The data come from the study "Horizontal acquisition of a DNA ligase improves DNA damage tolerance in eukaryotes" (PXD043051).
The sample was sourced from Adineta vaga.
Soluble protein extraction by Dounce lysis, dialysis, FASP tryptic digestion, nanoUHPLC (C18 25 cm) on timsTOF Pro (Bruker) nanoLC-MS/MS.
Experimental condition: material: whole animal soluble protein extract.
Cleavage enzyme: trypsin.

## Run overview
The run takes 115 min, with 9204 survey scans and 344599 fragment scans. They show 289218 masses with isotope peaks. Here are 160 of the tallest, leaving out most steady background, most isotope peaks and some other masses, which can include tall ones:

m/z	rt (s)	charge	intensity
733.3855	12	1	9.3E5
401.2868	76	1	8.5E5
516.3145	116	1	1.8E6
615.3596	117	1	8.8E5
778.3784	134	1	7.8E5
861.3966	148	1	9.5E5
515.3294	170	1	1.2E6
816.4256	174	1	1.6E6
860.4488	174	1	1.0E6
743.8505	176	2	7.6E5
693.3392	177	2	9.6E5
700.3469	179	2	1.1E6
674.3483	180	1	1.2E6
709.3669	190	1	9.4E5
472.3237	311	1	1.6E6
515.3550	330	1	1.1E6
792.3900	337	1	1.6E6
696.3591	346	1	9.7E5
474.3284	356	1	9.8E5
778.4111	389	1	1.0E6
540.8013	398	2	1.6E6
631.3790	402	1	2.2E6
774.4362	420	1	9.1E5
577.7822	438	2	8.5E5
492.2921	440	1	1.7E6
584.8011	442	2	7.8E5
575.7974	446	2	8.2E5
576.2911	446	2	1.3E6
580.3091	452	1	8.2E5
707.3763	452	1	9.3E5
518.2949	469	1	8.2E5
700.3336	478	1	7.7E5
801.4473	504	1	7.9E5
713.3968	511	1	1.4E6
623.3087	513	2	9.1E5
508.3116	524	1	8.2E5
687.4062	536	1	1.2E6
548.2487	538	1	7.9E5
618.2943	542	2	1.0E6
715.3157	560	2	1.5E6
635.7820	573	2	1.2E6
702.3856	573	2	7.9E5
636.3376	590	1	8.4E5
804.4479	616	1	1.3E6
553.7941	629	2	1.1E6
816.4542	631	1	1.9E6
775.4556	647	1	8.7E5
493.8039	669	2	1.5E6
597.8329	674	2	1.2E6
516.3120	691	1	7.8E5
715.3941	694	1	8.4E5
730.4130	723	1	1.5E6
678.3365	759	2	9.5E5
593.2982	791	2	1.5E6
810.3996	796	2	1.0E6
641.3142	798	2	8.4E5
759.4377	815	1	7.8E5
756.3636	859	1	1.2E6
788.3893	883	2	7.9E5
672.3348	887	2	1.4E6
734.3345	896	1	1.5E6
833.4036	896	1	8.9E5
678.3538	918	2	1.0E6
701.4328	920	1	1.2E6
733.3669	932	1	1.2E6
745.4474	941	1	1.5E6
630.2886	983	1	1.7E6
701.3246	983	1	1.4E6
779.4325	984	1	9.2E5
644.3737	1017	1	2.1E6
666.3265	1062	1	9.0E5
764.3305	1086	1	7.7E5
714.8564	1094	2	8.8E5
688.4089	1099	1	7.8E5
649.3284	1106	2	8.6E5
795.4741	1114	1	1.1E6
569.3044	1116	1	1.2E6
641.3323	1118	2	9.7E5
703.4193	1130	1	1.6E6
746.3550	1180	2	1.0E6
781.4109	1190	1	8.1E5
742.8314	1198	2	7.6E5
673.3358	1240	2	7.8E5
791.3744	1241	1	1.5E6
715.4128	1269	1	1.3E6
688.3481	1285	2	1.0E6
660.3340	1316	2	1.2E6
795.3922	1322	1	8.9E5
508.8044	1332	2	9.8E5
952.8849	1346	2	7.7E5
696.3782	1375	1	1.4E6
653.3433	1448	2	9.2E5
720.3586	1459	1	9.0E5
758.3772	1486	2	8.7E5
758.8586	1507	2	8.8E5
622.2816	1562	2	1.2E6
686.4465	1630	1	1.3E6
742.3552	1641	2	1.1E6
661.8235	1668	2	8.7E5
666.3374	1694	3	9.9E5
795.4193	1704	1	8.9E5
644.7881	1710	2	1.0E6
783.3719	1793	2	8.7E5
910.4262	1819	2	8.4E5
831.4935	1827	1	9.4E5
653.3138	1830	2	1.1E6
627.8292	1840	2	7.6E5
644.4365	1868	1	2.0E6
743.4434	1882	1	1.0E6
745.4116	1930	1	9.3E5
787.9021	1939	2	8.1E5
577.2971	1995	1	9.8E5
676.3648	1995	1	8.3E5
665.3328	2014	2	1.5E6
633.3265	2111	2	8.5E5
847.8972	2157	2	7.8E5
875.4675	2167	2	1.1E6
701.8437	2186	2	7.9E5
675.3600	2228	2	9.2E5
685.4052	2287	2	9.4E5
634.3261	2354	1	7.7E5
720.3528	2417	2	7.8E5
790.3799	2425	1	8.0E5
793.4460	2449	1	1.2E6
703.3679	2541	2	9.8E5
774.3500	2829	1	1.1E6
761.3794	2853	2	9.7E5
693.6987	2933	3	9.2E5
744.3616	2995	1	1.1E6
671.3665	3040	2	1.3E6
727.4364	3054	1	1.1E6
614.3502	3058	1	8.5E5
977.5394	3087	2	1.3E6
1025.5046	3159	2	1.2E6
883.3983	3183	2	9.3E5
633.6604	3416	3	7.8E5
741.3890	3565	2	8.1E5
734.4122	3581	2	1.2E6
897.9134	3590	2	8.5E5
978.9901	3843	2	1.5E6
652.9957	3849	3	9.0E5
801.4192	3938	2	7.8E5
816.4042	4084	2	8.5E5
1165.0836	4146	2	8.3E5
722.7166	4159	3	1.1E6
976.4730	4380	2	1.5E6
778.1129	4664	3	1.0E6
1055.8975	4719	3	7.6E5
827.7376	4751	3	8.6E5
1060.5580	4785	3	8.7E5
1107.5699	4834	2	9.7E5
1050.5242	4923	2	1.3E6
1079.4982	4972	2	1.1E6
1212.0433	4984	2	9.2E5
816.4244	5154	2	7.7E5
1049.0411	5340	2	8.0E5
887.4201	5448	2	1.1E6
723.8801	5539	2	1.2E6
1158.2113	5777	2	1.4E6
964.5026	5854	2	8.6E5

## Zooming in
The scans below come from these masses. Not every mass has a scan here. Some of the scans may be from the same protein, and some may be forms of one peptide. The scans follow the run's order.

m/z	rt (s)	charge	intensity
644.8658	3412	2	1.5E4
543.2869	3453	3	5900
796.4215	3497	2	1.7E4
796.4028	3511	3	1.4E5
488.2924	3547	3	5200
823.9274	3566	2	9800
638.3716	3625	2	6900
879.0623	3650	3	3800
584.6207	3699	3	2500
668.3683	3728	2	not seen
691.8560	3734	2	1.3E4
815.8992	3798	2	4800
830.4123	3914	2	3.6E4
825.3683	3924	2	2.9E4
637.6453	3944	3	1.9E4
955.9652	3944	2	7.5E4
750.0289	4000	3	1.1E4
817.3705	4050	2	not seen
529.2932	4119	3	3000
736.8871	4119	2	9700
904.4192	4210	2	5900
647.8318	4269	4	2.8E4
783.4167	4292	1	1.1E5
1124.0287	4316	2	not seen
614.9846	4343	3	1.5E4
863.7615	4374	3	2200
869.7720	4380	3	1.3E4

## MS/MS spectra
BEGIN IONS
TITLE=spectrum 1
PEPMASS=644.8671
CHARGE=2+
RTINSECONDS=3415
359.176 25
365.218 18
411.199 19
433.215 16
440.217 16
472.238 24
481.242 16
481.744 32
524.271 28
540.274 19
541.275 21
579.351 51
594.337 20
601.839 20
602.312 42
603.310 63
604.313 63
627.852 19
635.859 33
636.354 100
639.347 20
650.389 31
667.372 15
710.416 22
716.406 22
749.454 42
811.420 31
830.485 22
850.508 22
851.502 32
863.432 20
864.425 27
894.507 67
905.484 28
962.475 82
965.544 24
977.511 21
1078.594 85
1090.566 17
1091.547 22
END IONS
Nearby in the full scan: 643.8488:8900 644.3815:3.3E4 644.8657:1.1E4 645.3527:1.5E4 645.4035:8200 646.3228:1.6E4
Sequence: PINNTVATLFAK, high
Matched peaks: precursor-NH3^2 at 636.35, y10 at 1078.59, y5 at 579.35, y7 at 749.45, precursor-H2O^2 at 635.86, y6 at 650.39, b8 at 811.42, y8 at 850.51, b6 at 639.35, b5 at 540.27, y3 at 365.22

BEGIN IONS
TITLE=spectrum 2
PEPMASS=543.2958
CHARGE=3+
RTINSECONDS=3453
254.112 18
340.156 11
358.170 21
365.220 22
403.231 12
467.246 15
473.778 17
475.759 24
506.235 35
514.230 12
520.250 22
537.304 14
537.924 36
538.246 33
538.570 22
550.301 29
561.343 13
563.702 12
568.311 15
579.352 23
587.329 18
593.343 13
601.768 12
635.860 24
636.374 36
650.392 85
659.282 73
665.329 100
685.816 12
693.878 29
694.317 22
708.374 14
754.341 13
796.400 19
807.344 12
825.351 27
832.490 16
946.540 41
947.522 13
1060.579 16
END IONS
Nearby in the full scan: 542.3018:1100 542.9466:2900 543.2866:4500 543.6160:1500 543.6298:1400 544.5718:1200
Relative to scan 1, this peptide measures about 339.15 Da heavier. The peaks in common include scan 1's y3, y5 and y6.
Sequence: NKDPINNT(-18.01)VATLFAK, fairly high
Matched peaks: b6-NH3 at 665.33, y6 at 650.39, y9 at 946.54, b5-H2O at 550.30, y12^2 at 635.86, y5 at 579.35, y3 at 365.22, b3 at 358.17, b7 at 796.40, y11^2 at 587.33, y9^2 at 473.78, y8 at 832.49, y10 at 1060.58, b5 at 568.31, precursor-H2O^3 at 537.30, y5-H2O at 561.34, b3-H2O at 340.16

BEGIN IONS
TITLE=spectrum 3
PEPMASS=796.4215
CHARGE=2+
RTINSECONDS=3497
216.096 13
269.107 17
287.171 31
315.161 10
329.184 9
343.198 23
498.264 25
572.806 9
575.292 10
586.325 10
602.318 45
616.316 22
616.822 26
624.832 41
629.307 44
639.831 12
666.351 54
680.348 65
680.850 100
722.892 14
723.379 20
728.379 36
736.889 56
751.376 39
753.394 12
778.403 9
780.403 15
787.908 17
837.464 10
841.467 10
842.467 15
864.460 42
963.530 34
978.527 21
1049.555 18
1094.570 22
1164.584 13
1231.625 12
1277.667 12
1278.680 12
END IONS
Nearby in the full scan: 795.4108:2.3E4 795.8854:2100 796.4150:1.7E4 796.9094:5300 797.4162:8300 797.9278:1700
Sequence: TGGVLDAHLVMHQLT, high
Matched peaks: b13^2 iso1 at 680.85, b13^2 at 680.35, b14^2 at 736.89, y5 at 629.31, b9 at 864.46, b8 at 751.38, y6 at 728.38, b10 at 963.53, a4 at 287.17, b12^2 iso1 at 616.82, y4 at 498.26, y3-H2O at 343.20, b11 at 1094.57, b12^2 at 616.32, y8 at 978.53, a8 at 723.38, y9 at 1049.56, internal MH at 269.11, precursor-NH3^2 at 787.91, y10 at 1164.58, b3 at 216.10, y11 iso1 at 1278.68, y11 at 1277.67, b12 at 1231.63, b4 at 315.16, y7 at 841.47

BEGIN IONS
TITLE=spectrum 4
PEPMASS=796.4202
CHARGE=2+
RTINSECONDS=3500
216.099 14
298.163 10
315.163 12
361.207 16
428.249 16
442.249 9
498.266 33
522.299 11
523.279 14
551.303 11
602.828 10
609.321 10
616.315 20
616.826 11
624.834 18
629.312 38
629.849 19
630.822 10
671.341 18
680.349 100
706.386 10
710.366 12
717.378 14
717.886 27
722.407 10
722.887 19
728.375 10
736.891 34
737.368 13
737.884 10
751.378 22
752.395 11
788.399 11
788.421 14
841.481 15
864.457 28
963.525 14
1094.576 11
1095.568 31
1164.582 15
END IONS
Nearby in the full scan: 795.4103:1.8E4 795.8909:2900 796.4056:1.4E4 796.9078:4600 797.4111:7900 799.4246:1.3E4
Same precursor as scan 3 and at about the same time. Recurring here: scan 3's b11, b12^2, b13^2, b14^2, y4, y5, y6 and y10.
Sequence: TGGVLDAHLVMHQLT, high
Matched peaks: b13^2 at 680.35, y5 at 629.31, b14^2 at 736.89, y4 at 498.27, b9 at 864.46, b8 at 751.38, b12^2 at 616.32, b13-H2O^2 at 671.34, b5 at 428.25, y3 at 361.21, y10 at 1164.58, b10 at 963.53, b3 at 216.10, y13^2 at 717.38, y14-NH3^2 at 737.37, y6-H2O at 710.37, b4 at 315.16, b11 at 1094.58, y11-NH3^2 at 630.82, y6 at 728.38

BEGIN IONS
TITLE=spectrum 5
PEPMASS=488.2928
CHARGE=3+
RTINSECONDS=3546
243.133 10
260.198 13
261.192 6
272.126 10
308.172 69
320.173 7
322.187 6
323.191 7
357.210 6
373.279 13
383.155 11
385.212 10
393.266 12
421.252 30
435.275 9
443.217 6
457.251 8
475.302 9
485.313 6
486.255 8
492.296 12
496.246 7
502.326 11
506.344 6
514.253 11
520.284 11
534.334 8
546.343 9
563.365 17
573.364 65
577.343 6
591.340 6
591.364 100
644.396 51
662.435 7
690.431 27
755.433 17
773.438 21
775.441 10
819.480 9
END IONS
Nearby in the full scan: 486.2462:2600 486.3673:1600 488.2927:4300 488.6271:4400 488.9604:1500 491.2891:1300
Sequence: not identified

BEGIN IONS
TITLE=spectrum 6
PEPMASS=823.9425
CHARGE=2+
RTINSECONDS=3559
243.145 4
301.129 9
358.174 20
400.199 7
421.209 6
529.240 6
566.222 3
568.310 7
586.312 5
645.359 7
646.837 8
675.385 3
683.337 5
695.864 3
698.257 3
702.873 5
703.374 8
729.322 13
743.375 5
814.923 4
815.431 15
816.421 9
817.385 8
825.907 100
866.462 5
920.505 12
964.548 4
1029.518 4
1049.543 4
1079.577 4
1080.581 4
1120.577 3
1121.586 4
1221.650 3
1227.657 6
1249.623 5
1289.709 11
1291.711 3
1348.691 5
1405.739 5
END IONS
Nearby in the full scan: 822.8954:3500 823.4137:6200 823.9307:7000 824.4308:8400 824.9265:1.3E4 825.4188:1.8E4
Against scan 2, this peptide measures about 19.00 Da heavier. The peaks in common include that scan's b3 and b5. Shifted by that mass, divided by the ion's charge: scan 2's y10 to 1079.58, y12^2 to 645.36.
Sequence: NKDPIN(+0.98)NTVATLFAK, medium
Matched peaks: b3 at 358.17, precursor-NH3^2 at 815.43, y12 at 1289.71, y13^2 iso1 at 703.37, b5 at 568.31, y12^2 at 645.36, b6 at 683.34, y13^2 at 702.87, b2 at 243.15, y10 iso1 at 1080.58, y9 at 964.55, y10 at 1079.58

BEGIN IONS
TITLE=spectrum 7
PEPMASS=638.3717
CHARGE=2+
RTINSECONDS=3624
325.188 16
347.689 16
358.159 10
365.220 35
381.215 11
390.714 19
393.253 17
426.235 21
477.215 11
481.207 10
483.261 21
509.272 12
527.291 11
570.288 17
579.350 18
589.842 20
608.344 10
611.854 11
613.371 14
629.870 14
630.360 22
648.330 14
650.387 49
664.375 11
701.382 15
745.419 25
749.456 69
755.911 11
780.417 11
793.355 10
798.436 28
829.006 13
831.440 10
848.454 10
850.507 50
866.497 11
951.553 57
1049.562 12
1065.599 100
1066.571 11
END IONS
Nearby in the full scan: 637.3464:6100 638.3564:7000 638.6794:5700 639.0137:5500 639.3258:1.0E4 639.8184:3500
Sequence: PINTTVATLFAK, high
Matched peaks: y10 at 1065.60, y7 at 749.46, y9 at 951.55, y8 at 850.51, y6 at 650.39, y3 at 365.22, b8 at 798.44, b4 at 426.24, y11^2 at 589.84, y5 at 579.35, b3 at 325.19, b5-H2O at 509.27, b8-H2O at 780.42, b6-H2O at 608.34

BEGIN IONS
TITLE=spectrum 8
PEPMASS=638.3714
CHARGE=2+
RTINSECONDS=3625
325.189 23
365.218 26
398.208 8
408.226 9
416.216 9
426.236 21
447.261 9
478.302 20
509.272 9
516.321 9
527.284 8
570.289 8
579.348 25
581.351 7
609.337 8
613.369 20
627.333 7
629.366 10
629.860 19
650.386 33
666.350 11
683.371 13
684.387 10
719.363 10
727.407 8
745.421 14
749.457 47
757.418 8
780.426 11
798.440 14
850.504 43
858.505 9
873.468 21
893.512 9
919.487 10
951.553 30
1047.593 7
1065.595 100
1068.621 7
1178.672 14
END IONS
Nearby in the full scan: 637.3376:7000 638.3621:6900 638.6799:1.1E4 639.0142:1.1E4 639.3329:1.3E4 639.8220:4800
Same precursor as scan 7 and at about the same time. The peaks in common include scan 7's b8, y3, y5, y6, y7, y8, y9 and y10.
Sequence: PINTTVATLFAK, high
Matched peaks: y10 at 1065.60, y7 at 749.46, y8 at 850.50, y6 at 650.39, y9 at 951.55, y3 at 365.22, y5 at 579.35, b3 at 325.19, b4 at 426.24, y4 at 478.30, precursor-NH3^2 at 629.86, y11 at 1178.67, b8 at 798.44, b8-H2O at 780.43, precursor-H2O^2 at 629.37, b5-H2O at 509.27, internal NTTV at 416.22, b4-H2O at 408.23, b9-H2O at 893.51, b5 at 527.28, y10-H2O at 1047.59

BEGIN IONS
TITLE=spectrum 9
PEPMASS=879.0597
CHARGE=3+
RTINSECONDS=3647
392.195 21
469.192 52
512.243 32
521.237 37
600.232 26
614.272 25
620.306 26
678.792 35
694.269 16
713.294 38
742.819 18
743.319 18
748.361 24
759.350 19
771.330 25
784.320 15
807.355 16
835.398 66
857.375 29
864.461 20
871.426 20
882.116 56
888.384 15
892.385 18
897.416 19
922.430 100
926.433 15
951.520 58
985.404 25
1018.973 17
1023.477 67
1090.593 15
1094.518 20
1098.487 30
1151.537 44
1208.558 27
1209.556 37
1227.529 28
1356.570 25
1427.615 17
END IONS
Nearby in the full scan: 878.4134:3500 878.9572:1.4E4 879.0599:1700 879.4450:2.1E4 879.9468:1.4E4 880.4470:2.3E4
Sequence: (-18.01)-ELDEMNDRLEEAGGATSSQVEMNK, very low or (-18.01)-EIDEMNDRLEEAGGATSSQVEMNK, very low
I/L variants: identical fragment masses.
Matched peaks for the first candidate: y8 at 922.43, y9 at 1023.48, y7 at 835.40, b4 at 469.19, y11 at 1151.54, y12 iso1 at 1209.56, y4 at 521.24, b11^2 at 678.79, y9^2 at 512.24, b9 at 1098.49, b16^2 at 857.38, b10 at 1227.53, y12 at 1208.56, b5 at 600.23, y5 at 620.31, b8 at 985.40, b14^2 at 771.33, b11 at 1356.57, b10^2 at 614.27, y6 at 748.36, y3 at 392.20, y10 at 1094.52, b13^2 iso1 at 743.32, b13^2 at 742.82, b12 at 1427.62

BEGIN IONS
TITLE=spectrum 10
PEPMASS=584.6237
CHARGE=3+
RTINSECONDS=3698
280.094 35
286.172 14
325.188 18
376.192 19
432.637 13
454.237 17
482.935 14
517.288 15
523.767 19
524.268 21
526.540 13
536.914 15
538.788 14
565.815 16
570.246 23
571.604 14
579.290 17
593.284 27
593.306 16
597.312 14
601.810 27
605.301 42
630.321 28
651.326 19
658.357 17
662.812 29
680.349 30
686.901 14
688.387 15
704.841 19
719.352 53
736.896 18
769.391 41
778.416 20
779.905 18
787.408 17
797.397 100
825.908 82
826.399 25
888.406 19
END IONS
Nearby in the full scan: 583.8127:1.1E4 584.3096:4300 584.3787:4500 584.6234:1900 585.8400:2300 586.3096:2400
Compared with scan 3, this peptide measures about 160.02 Da heavier. Shared peaks include scan 3's b13^2 and b14^2. Moved by the same mass: that scan's y6 to 888.41 (y7 here).
Sequence: TGGVLDAHLVMHQLTC(+57.02), high
Matched peaks: y14^2 at 797.40, y15^2 at 825.91, y12^2 at 719.35, y10^2 at 605.30, y2 at 280.09, b13^2 at 680.35, y11^2 at 662.81, b15-H2O^2 at 778.42, y7 at 888.41, b8^2 at 376.19, b14^2 at 736.90, b15^2 at 787.41, b11-H2O^2 at 538.79

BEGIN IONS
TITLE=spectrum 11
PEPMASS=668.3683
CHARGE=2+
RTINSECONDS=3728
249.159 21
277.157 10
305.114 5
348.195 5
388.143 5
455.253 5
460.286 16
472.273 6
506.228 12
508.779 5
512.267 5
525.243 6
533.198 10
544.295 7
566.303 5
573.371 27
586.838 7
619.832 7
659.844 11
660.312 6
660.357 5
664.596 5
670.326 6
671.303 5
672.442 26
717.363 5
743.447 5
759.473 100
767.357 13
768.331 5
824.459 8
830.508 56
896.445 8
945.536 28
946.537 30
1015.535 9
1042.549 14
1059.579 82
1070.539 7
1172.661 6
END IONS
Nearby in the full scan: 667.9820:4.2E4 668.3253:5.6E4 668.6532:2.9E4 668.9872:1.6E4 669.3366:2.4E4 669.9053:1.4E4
Sequence: YLNDASVLATLR, high
Matched peaks: y7 at 759.47, y10 at 1059.58, y8 at 830.51, y9 iso1 at 946.54, y9 at 945.54, y5 at 573.37, y6 at 672.44, a2 at 249.16, y4 at 460.29, y10-NH3 at 1042.55, b4 at 506.23, b2 at 277.16, y11^2 at 586.84, y11 at 1172.66, internal NDAS at 388.14

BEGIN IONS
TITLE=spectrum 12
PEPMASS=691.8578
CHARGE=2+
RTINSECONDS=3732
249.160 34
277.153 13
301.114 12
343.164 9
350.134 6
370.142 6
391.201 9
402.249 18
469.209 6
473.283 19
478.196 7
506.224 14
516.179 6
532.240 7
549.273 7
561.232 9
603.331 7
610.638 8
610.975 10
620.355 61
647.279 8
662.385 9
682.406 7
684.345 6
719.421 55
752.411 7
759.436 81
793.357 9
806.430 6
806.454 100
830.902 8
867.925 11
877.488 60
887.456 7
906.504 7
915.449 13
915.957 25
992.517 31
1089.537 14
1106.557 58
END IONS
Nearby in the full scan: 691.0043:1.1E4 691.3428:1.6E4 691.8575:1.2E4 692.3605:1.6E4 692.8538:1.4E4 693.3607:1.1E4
Sequence: YLNDASVFANLR, high
Matched peaks: y7 at 806.45, y5 at 620.36, y8 at 877.49, y10 at 1106.56, y6 at 719.42, a2 at 249.16, y9 at 992.52, y4 at 473.28, y3 at 402.25, y10-NH3 at 1089.54, b4 at 506.22, b2 at 277.15, internal NDA at 301.11, internal LND at 343.16, b3 at 391.20, b6-NH3 at 647.28, y5-NH3 at 603.33

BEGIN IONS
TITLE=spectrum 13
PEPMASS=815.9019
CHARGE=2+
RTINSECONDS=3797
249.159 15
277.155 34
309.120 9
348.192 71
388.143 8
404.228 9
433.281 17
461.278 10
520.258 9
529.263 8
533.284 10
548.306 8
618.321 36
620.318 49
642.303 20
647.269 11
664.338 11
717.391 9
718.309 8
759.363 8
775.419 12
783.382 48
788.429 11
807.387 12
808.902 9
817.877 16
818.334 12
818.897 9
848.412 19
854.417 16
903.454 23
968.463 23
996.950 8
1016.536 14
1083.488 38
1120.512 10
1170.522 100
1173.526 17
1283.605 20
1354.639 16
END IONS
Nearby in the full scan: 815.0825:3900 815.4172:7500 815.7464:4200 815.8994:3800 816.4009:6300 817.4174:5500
Sequence: LYAISDNAYSNMLR, high
Matched peaks: y10 at 1170.52, b3 at 348.19, y5 at 620.32, y6 at 783.38, y9 at 1083.49, b2 at 277.16, y8 at 968.46, y11 at 1283.61, y11^2 at 642.30, b8 at 848.41, a4 at 433.28, y12 at 1354.64, y7 at 854.42, a2 at 249.16, precursor-NH3^2 at 807.39, b4 at 461.28, y4 at 533.28, internal SDNA at 388.14, b5 at 548.31, y13^2 at 759.36

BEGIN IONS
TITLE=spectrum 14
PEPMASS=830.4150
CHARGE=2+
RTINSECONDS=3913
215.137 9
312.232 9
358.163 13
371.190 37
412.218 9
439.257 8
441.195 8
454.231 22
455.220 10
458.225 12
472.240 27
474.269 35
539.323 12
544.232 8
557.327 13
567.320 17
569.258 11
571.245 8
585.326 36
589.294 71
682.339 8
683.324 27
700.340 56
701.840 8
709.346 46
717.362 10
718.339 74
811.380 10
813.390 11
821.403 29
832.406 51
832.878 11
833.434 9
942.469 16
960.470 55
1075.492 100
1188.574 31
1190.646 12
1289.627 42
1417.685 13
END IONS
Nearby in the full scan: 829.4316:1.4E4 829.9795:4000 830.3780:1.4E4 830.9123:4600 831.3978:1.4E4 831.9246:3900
Sequence: LEQTLDELEGS(+27.99)LER, low or LEQTLDEIEGS(+27.99)LER, low
I/L variants: identical fragment masses.
Matched peaks for the first candidate: y9 at 1075.49, y6 at 718.34, y5 at 589.29, y8 at 960.47, y12^2 at 709.35, y11 at 1289.63, b3 at 371.19, b5 at 585.33, y10 at 1188.57, precursor-H2O^2 at 821.40, b4 at 472.24, b6-NH3 at 683.32, b4-H2O at 454.23, b5-H2O at 567.32, b8 at 942.47, y12 at 1417.69, internal LDE at 358.16, a5 at 557.33, internal QTLD at 458.23, b7-H2O at 811.38, b4-NH3 at 455.22, a2 at 215.14, b6-H2O at 682.34

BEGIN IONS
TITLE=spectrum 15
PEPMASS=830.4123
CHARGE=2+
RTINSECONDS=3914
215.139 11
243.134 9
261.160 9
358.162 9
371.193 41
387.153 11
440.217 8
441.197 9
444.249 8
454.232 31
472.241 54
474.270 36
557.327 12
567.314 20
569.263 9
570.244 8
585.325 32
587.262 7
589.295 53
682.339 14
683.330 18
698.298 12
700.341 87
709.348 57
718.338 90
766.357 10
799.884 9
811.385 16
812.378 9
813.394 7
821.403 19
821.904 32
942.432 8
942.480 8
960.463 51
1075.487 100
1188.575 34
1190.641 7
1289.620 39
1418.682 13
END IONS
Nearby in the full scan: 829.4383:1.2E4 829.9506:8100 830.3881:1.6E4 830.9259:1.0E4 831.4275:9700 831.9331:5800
Sequence: LEQTLDELEGS(+27.99)LER, low or LEQTLDEIEGS(+27.99)LER, low
I/L variants: identical fragment masses.
Matched peaks for the first candidate: y9 at 1075.49, y6 at 718.34, y12^2 at 709.35, b4 at 472.24, y5 at 589.30, y8 at 960.46, b3 at 371.19, y11 at 1289.62, y10 at 1188.58, b5 at 585.33, precursor-H2O^2 iso1 at 821.90, b4-H2O at 454.23, b5-H2O at 567.31, precursor-H2O^2 at 821.40, b6-NH3 at 683.33, b7-H2O at 811.39, b6-H2O at 682.34, a5 at 557.33, a2 at 215.14, internal LDE at 358.16, b2 at 243.13, a4 at 444.25, b8 at 942.48

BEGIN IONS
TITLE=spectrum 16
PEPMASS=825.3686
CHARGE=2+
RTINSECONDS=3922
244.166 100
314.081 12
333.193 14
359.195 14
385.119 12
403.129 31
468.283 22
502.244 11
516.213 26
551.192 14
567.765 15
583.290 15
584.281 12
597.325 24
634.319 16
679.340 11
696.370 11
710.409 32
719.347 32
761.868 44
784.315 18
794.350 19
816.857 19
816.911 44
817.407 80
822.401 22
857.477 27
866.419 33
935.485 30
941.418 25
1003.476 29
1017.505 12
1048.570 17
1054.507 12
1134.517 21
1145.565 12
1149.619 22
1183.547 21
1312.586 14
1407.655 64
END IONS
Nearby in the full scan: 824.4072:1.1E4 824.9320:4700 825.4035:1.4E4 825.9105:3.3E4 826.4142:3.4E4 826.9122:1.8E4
Sequence: C(+39.99)TSAIMHFGNSQWK, low
Matched peaks: y7 at 866.42, y6 at 719.35, b4 at 403.13, y8 at 1003.48, b5 at 516.21, y9 at 1134.52, precursor-NH3^2 at 816.86, b7 at 784.32, y9^2 at 567.77, y2 at 333.19, b3-H2O at 314.08, b4-H2O at 385.12, y8^2 at 502.24

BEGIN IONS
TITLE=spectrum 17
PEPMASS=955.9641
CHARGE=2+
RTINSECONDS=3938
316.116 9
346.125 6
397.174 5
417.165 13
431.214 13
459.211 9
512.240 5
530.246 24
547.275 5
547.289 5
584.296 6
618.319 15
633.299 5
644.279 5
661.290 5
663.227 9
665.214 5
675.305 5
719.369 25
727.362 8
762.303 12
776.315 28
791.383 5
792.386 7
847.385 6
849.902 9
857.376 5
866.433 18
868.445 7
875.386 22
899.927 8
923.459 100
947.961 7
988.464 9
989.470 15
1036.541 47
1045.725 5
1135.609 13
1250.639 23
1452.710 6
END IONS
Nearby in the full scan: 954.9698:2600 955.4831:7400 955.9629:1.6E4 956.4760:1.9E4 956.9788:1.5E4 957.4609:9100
Sequence: LTDEAMDVLGFTADEK(+27.99)K, fairly high
Matched peaks: y8 at 923.46, y9 at 1036.54, b7 at 776.32, y6 at 719.37, b5 at 530.25, y11 at 1250.64, b8 at 875.39, y7 at 866.43, y5 at 618.32, y10 at 1135.61, internal TDEA at 417.17, a4 at 431.21, b4 at 459.21, internal DEA at 316.12, b9 at 988.46, y13 at 1452.71, internal TDE at 346.13, b6 at 661.29, b8-H2O at 857.38, y14^2 at 791.38, y4 at 547.28, a6 at 633.30, b5-H2O at 512.24

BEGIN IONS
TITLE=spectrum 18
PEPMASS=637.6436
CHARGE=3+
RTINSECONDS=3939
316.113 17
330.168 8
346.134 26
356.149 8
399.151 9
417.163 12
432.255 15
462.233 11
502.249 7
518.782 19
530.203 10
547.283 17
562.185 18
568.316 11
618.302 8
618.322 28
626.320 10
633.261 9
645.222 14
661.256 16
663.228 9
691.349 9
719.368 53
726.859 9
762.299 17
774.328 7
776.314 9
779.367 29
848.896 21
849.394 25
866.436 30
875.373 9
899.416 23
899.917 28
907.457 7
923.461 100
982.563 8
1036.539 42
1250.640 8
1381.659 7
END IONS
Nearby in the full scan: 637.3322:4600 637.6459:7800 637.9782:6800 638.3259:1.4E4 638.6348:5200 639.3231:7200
Sequence: LTDEAMDVLGFTADEK(+27.99)K, very low or LTDEAMDVLGFT(+27.99)ADEKK, very low
The fragments leave the site open.
Matched peaks for the first candidate: y8 at 923.46, y6 at 719.37, y9 at 1036.54, y7 at 866.44, y16^2 iso1 at 899.92, y7-NH3 at 849.39, y16^2 at 899.42, y15^2 at 848.90, y9^2 at 518.78, y4 at 547.28, y3 at 432.26, internal TDEA at 417.16, y8^2 at 462.23, y10^2 at 568.32, y13^2 at 726.86, y12^2 at 691.35, b7 at 776.31, b8 at 875.37, y11 at 1250.64, b3 at 330.17, y5 at 618.30, y12 at 1381.66

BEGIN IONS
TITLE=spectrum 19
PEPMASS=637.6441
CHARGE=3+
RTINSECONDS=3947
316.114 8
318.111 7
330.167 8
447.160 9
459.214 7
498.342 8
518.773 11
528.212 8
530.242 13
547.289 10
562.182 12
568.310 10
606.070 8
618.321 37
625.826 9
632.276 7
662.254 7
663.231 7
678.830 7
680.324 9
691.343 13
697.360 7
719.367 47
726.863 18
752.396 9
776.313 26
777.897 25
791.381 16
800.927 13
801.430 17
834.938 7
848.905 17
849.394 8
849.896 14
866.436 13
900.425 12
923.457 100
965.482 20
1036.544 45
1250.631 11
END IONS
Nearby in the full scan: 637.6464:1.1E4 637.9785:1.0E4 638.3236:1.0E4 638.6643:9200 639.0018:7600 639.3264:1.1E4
Same neutral mass as scan 17, in a different charge state and at about the same time. A modification may sit on another residue here, which would move the fragments between the two sites. Shared peaks include scan 17's b5, b7, y6, y7, y8, y9, y11 and y14^2.
Sequence: LTDEAMDVLGFT(+27.99)ADEKK, low or LTDEAMDVLGFTADEK(+27.99)K, very low
The fragments leave the site open.
Matched peaks for the first candidate: y8 at 923.46, y6 at 719.37, y9 at 1036.54, b7 at 776.31, y13^2 at 726.86, y15^2 at 848.91, y14^2 at 791.38, b5 at 530.24, y7 at 866.44, y12^2 at 691.34, y11 at 1250.63, y9^2 at 518.77, y10^2 at 568.31, y11^2 at 625.83, internal DEAM at 447.16, b3 at 330.17, y7-NH3 at 849.39, b4 at 459.21

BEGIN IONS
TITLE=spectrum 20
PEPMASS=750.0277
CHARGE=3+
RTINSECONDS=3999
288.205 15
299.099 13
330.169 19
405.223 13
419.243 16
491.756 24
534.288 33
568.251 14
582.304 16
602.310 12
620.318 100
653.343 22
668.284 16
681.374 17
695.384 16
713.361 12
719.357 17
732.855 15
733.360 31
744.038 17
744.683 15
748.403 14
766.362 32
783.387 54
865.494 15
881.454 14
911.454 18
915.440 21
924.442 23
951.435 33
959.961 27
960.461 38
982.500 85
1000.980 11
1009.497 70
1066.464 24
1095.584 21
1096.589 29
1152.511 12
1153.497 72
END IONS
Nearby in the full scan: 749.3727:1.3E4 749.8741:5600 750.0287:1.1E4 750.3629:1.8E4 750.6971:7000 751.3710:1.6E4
Sequence: TEVAPHLYAISDN(-17.03)AYSNMLR, medium
Matched peaks: y5 at 620.32, b9 at 982.50, y10 at 1153.50, y18^2 at 1009.50, y6 at 783.39, y17^2 iso1 at 960.46, y8 at 951.44, y6-NH3 at 766.36, b14^2 at 733.36, y17^2 at 959.96, b9^2 at 491.76, y9 at 1066.46, y16^2 at 924.44, y16-H2O^2 at 915.44, b10 at 1095.58, b3 at 330.17, b8 at 911.45, y3 at 419.24, internal PHLYA at 582.30, internal PHLYAI at 695.38, y2 at 288.21, b7 at 748.40, y10-H2O^2 at 568.25, internal VAPH at 405.22, y5-H2O at 602.31, y18-NH3^2 at 1000.98

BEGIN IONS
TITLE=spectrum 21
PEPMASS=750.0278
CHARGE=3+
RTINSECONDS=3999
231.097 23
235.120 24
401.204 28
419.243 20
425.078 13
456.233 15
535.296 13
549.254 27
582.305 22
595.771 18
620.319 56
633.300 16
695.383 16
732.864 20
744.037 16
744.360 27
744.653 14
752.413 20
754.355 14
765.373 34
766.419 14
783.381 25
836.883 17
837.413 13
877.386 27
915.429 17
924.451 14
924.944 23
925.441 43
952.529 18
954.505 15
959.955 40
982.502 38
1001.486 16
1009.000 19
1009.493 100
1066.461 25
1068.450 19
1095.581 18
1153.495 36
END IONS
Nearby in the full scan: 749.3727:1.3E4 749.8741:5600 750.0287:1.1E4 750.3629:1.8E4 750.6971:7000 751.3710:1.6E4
Sequence: TEVAPHLYAISDN(-17.03)AYSNMLR, medium
Matched peaks: y18^2 at 1009.49, y5 at 620.32, y17^2 at 959.96, b9 at 982.50, y10 at 1153.50, y6-H2O at 765.37, b4 at 401.20, precursor-NH3^3 at 744.36, y6 at 783.38, y9 at 1066.46, internal PH at 235.12, b2 at 231.10, internal PHLYA at 582.31, y3 at 419.24, b10 at 1095.58, b17^2 at 915.43, internal PHLYAI at 695.38, b8^2 at 456.23, a9 at 954.51, y16^2 at 924.45

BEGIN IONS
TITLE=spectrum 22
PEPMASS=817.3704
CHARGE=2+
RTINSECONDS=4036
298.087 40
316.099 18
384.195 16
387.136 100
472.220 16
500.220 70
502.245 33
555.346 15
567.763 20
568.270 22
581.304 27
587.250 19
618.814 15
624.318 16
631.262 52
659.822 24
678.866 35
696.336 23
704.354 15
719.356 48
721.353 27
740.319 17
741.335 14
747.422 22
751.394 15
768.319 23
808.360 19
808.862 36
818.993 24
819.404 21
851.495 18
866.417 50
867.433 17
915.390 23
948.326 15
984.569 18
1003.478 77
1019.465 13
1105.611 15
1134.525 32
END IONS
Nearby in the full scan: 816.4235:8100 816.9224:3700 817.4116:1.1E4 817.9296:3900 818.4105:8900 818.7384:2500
Sequence: C(+39.99)TAAIMHFGNSQWK, medium
Matched peaks: b4 at 387.14, y8 at 1003.48, b5 at 500.22, b6 at 631.26, y7 at 866.42, y6 at 719.36, b3-H2O at 298.09, precursor-NH3^2 at 808.86, y8^2 at 502.25, y9 at 1134.53, y11^2 at 659.82, b7 at 768.32, b8 at 915.39, y9^2 iso1 at 568.27, y9^2 at 567.76, precursor-H2O^2 at 808.36, b11^2 at 587.25, b3 at 316.10, y10^2 at 624.32

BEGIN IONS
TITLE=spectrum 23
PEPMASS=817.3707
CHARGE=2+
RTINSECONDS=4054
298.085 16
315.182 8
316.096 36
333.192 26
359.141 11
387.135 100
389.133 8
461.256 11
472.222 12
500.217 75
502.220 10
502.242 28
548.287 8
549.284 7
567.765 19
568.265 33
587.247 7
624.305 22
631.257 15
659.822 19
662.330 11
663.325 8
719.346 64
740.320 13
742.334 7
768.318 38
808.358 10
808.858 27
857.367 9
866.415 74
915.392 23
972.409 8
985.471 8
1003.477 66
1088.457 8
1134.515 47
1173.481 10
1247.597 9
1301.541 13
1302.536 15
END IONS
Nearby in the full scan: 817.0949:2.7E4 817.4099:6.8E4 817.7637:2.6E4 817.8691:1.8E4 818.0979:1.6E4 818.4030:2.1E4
Sequence: C(+39.99)TAAIMHFGNSQWK, medium
Matched peaks: b4 at 387.14, b5 at 500.22, y7 at 866.42, y8 at 1003.48, y6 at 719.35, y9 at 1134.52, b7 at 768.32, b3 at 316.10, y8^2 at 502.24, precursor-NH3^2 at 808.86, y2 at 333.19, b8 at 915.39, y10^2 at 624.31, y9^2 at 567.77, y11^2 at 659.82, b3-H2O at 298.09, b12 iso1 at 1302.54, b6 at 631.26, b12 at 1301.54, a7 at 740.32, a5 at 472.22, a4 at 359.14, y3 at 461.26, y5 at 662.33, b11 at 1173.48, precursor-H2O^2 at 808.36, y10 at 1247.60, y8-H2O at 985.47, y4 at 548.29, b9 at 972.41, y2-H2O at 315.18, b11^2 at 587.25

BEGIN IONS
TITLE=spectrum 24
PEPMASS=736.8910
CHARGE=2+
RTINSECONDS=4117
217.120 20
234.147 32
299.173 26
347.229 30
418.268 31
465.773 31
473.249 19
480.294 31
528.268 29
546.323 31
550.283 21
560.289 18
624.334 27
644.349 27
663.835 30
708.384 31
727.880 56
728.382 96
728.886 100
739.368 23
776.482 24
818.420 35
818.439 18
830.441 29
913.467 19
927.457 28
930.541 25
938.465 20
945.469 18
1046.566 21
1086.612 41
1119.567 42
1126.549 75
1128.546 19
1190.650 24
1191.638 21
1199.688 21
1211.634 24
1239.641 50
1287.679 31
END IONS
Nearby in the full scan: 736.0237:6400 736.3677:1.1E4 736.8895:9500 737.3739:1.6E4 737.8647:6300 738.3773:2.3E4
Sequence: GQLEDLRDQALSK, high
Matched peaks: precursor-NH3^2 iso1 at 728.89, precursor-NH3^2 at 728.38, b10 at 1126.55, precursor-H2O^2 at 727.88, b11 at 1239.64, y2 at 234.15, y4 at 418.27, y8^2 at 465.77, y5 at 546.32, y12^2 at 708.38, y11 at 1287.68, b12^2 at 663.84, y3 at 347.23, b9^2 at 528.27, b8 at 927.46, y11^2 at 644.35, b3 at 299.17, y8 at 930.54, y2-NH3 at 217.12

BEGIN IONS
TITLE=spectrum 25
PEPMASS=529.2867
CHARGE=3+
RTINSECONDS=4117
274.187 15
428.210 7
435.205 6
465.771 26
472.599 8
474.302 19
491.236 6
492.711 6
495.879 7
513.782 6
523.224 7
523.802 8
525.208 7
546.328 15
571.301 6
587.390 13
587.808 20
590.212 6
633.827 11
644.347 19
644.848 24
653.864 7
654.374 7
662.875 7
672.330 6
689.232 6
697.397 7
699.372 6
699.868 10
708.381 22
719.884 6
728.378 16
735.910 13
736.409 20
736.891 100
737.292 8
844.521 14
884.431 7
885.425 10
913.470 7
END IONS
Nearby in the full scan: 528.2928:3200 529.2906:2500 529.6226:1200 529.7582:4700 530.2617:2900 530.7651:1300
Against scan 24, this peptide measures about 113.07 Da heavier. The two peak together, so the shorter may have broken off the longer in the ion source. Shared peaks include that scan's y5, y8^2, y11^2 and y12^2.
Sequence: LGQLEDLRDQALSK, fairly high
Matched peaks: y13^2 at 736.89, y8^2 at 465.77, y11^2 iso1 at 644.85, y12^2 at 708.38, y10^2 at 587.81, y11^2 at 644.35, y13-NH3^2 at 728.38, y5 at 546.33, y12-NH3^2 at 699.87, y12-H2O^2 at 699.37

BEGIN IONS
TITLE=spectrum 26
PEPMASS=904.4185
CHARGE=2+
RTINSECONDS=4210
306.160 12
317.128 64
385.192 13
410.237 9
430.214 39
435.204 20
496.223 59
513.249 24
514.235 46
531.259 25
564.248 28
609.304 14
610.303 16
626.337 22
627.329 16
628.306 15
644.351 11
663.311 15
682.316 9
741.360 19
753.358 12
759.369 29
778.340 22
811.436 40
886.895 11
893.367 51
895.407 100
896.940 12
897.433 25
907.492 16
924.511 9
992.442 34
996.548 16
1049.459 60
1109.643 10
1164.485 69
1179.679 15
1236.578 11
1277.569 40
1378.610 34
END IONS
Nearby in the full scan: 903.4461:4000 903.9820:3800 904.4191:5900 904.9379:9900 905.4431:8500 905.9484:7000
Sequence: QGMLTIDGVDDVEEMR, high
Matched peaks: precursor-H2O^2 at 895.41, y10 at 1164.49, b3 at 317.13, y9 at 1049.46, y7 at 893.37, b5-NH3 at 514.24, y11 at 1277.57, b4 at 430.21, y12 at 1378.61, y8 at 992.44, b7 at 759.37, y4 at 564.25, b5 at 531.26, b5-H2O at 513.25, y6 at 778.34, b6-H2O at 626.34, y3 at 435.20, b7-H2O at 741.36, y5 at 663.31, y2 at 306.16, b6 at 644.35

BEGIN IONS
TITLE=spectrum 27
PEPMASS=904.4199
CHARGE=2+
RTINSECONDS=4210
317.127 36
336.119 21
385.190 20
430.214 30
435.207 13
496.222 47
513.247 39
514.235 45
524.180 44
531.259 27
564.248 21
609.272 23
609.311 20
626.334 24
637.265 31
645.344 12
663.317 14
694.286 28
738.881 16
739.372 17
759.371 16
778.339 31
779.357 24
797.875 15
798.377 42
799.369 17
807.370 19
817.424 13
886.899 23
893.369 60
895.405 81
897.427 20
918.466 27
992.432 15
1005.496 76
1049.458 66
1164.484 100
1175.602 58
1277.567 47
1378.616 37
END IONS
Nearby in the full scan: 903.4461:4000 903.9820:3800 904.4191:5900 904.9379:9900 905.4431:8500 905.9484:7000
Same precursor as scan 26 and at about the same time. The peaks in common include scan 26's y5, y6, y7, y8, y9, y10, y11 and y12.
Sequence: QGMLTIDGVDDVEEMR, high
Matched peaks: y10 at 1164.48, precursor-H2O^2 at 895.41, y9 at 1049.46, y7 at 893.37, y11 at 1277.57, b5-NH3 at 514.24, b8-H2O at 798.38, b5-H2O at 513.25, y12 at 1378.62, b3 at 317.13, y6 at 778.34, b4 at 430.21, b5 at 531.26, b6-H2O at 626.33, y4 at 564.25, b8-NH3 at 799.37, b7 at 759.37, y8 at 992.43, y5 at 663.32, y3 at 435.21

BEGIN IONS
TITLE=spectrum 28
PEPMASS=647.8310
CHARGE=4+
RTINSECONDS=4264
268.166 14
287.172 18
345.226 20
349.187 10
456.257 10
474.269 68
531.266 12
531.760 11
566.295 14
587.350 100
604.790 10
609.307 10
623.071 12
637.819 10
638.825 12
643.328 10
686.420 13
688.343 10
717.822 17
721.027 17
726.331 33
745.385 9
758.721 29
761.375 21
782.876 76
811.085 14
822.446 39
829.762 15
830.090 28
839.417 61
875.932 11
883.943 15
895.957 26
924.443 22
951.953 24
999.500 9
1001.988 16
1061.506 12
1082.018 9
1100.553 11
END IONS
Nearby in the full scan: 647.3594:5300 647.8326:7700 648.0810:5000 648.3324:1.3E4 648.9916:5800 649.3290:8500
Sequence: TGGVLDSHLVMHQLT(-18.01)C(+57.02)NGVLEGIR, very low
Matched peaks: y5 at 587.35, y4 at 474.27, y20^3 at 758.72, y23^3 iso1 at 830.09, b18^2 at 951.95, y3 at 345.23, y19^3 at 721.03, y23^3 at 829.76, y6 at 686.42, y10 at 1100.55, precursor-H2O^4 at 643.33, b13^2 at 688.34, y4-H2O at 456.26, y9-H2O at 999.50

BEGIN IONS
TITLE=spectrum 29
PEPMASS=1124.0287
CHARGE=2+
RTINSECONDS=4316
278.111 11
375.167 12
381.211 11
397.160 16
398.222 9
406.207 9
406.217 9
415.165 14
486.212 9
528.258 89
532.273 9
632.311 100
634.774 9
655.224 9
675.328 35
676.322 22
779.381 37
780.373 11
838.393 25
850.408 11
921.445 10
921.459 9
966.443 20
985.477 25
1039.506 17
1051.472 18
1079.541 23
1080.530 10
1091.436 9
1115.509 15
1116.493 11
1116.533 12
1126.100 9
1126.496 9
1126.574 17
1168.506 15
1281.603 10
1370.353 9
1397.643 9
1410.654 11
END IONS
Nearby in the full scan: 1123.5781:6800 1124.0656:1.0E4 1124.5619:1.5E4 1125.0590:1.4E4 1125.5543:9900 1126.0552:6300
Sequence: NYHIFYQMC(+71.04)SAAFPEVQK, very low
Matched peaks: b4 at 528.26, b5 at 675.33, y16^2 at 985.48, b6 at 838.39, b7 at 966.44, b3-H2O at 397.16, precursor-NH3^2 at 1115.51, b3 at 415.17, b2 at 278.11, y11 at 1281.60, internal HIF at 398.22

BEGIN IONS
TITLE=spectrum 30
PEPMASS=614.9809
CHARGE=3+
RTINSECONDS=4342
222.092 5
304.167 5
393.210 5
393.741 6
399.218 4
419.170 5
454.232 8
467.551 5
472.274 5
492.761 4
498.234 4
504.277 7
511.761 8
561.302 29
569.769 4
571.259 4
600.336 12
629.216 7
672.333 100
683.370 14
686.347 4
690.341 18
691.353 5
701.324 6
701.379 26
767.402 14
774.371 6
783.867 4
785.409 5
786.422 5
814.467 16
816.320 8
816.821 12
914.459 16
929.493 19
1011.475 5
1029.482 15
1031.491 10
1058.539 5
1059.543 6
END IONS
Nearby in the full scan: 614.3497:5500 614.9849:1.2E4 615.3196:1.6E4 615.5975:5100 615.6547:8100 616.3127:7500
Sequence: TKLEQTLDELE(-18.01)GSLER, low or TKLEQTLDEIE(-18.01)GSLER, low
I/L variants: identical fragment masses.
Matched peaks for the first candidate: y6 at 672.33, y5 at 561.30, b6 at 701.38, b8 at 929.49, y8 at 914.46, b7 at 814.47, y9 at 1029.48, y7-H2O at 767.40, b6-H2O at 683.37, b5 at 600.34, y4 at 504.28, b9 iso1 at 1059.54, y7 at 785.41, b9 at 1058.54, y7^2 at 393.21, y2 at 304.17, y9-H2O at 1011.48, b4 at 472.27, y12^2 at 686.35, b7-NH3^2 at 399.22

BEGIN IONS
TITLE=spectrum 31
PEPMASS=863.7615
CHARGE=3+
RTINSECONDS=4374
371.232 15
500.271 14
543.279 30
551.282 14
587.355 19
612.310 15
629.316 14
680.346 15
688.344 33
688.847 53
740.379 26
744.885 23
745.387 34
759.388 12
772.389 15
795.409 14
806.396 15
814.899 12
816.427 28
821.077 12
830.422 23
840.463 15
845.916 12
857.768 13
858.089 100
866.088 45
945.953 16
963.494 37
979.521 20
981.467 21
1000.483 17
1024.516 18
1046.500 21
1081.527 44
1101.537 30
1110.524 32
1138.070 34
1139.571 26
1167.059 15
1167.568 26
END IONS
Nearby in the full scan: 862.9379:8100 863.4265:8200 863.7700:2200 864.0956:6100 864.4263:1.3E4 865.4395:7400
Sequence: TGGVLDSHLVMHQLTC(+57.02)N(-17.03)GVLEGIR, very low
Matched peaks: precursor-NH3^3 at 858.09, b13^2 iso1 at 688.85, y19^2 at 1081.53, b14^2 iso1 at 745.39, y20^2 at 1138.07, b13^2 at 688.34, y10 at 1101.54, b6 at 543.28, y13^2 at 740.38, b14^2 at 744.89, b10 at 979.52, y5 at 587.36, y9 at 1000.48, y8 at 840.46, b15^2 at 795.41, precursor-H2O^3 at 857.77

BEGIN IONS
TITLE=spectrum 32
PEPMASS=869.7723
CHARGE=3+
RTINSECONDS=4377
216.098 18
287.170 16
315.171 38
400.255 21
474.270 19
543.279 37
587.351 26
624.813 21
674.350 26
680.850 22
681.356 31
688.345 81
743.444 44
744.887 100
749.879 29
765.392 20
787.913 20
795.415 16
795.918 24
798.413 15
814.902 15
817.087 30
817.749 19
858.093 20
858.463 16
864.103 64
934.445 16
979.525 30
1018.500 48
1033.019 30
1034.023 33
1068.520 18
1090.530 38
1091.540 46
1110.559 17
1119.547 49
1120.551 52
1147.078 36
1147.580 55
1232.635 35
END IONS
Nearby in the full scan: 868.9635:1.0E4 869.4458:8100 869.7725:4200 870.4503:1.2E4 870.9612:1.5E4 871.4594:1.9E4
Sequence: TGGVLDSHLVMHQLTC(+57.02)N(+0.98)GVLEGIR, high
Matched peaks: b14^2 at 744.89, b13^2 at 688.35, precursor-NH3^3 at 864.10, y20^2 iso1 at 1147.58, y10 iso1 at 1120.55, y10 at 1119.55, y9 at 1018.50, y7 at 743.44, b4 at 315.17, y19^2 at 1090.53, b6 at 543.28, y20^2 at 1147.08, y11 at 1232.64, y12^2 iso1 at 681.36, y22^3 at 817.09, y18^2 at 1033.02, b10 at 979.53, y5 at 587.35, b15^2 iso1 at 795.92, y12^2 at 680.85, y4 at 474.27, b3 at 216.10, b11 at 1110.56, b15^2 at 795.42, y8 at 858.46, a4 at 287.17, y14^2 at 814.90

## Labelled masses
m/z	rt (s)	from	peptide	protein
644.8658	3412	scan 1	PINNTVATLFAK	a variant or close relative of Myosin heavy chain (A0A814KYG7)
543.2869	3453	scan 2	NKDPINNT(-18.01)VATLFAK	a variant or close relative of Myosin heavy chain (A0A814KYG7)
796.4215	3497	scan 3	TGGVLDAHLVMHQLT	a variant or close relative of Myosin heavy chain (A0A814KYG7)
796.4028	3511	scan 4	TGGVLDAHLVMHQLT	a variant or close relative of Myosin heavy chain (A0A814KYG7)
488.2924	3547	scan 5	not assigned	-
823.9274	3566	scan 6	NKDPIN(+0.98)NTVATLFAK (uncertain)	a variant or close relative of Myosin heavy chain (A0A814KYG7), if the peptide is right
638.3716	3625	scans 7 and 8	PINTTVATLFAK	a variant or close relative of Myosin heavy chain (A0A814KYG7)
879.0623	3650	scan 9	(-18.01)-ELDEMNDRLEEAGGATSSQVEMNK (only a guess)	a variant or close relative of Myosin heavy chain (A0A814KYG7), if the peptide is right
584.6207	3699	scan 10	TGGVLDAHLVMHQLTC(+57.02)	a variant or close relative of Myosin heavy chain (A0A814KYG7)
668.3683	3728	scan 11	YLNDASVLATLR	a variant or close relative of Myosin heavy chain (A0A814KYG7)
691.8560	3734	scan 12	YLNDASVFANLR	a variant or close relative of Myosin heavy chain (A0A814KYG7)
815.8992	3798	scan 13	LYAISDNAYSNMLR	a variant or close relative of Myosin heavy chain (A0A814KYG7)
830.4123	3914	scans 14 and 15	LEQTLDELEGS(+27.99)LER (I or L uncertain)	a variant or close relative of Myosin heavy chain (A0A814KYG7)
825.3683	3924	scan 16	C(+39.99)TSAIMHFGNSQWK (only a guess)	a variant or close relative of Myosin heavy chain (A0A814KYG7), if the peptide is right
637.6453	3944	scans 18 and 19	LTDEAMDVLGFT(+27.99)ADEKK (uncertain)	a variant or close relative of Myosin heavy chain (A0A814KYG7), if the peptide is right
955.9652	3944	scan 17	LTDEAMDVLGFTADEK(+27.99)K	a variant or close relative of Myosin heavy chain (A0A814KYG7)
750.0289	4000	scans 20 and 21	TEVAPHLYAISDN(-17.03)AYSNMLR (uncertain)	a variant or close relative of Myosin heavy chain (A0A814KYG7), if the peptide is right
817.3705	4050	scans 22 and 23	C(+39.99)TAAIMHFGNSQWK (uncertain)	a variant or close relative of Myosin heavy chain (A0A814KYG7), if the peptide is right
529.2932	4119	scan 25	LGQLEDLRDQALSK	a variant or close relative of Myosin heavy chain (A0A814KYG7)
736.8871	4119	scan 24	GQLEDLRDQALSK	a variant or close relative of Myosin heavy chain (A0A814KYG7)
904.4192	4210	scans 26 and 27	QGMLTIDGVDDVEEMR	a variant or close relative of Myosin heavy chain (A0A814KYG7)
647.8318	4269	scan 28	TGGVLDSHLVMHQLT(-18.01)C(+57.02)NGVLEGIR (only a guess)	a variant or close relative of Myosin heavy chain (A0A814KYG7), if the peptide is right
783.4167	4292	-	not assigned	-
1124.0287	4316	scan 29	NYHIFYQMC(+71.04)SAAFPEVQK (only a guess)	a variant or close relative of Myosin heavy chain (A0A814KYG7), if the peptide is right
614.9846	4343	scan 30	TKLEQTLDELE(-18.01)GSLER (I or L uncertain)	a variant or close relative of Myosin heavy chain (A0A814KYG7)
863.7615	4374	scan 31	TGGVLDSHLVMHQLTC(+57.02)N(-17.03)GVLEGIR (only a guess)	a variant or close relative of Myosin heavy chain (A0A814KYG7), if the peptide is right
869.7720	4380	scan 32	TGGVLDSHLVMHQLTC(+57.02)N(+0.98)GVLEGIR	a variant or close relative of Myosin heavy chain (A0A814KYG7)

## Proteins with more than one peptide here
- Scans 1, 2, 3, 4, 7, 8, 10, 11, 12, 13, 14, 15, 17, 24, 25, 26, 27, 30 and 32: 15 peptides of Myosin heavy chain (EDS130_LOCUS17796, A0A814KYG7, Adineta ricciae) or of its close relatives. Scans 6, 9, 16, 18, 19, 20, 21, 22, 23, 28, 29 and 31 may belong here too.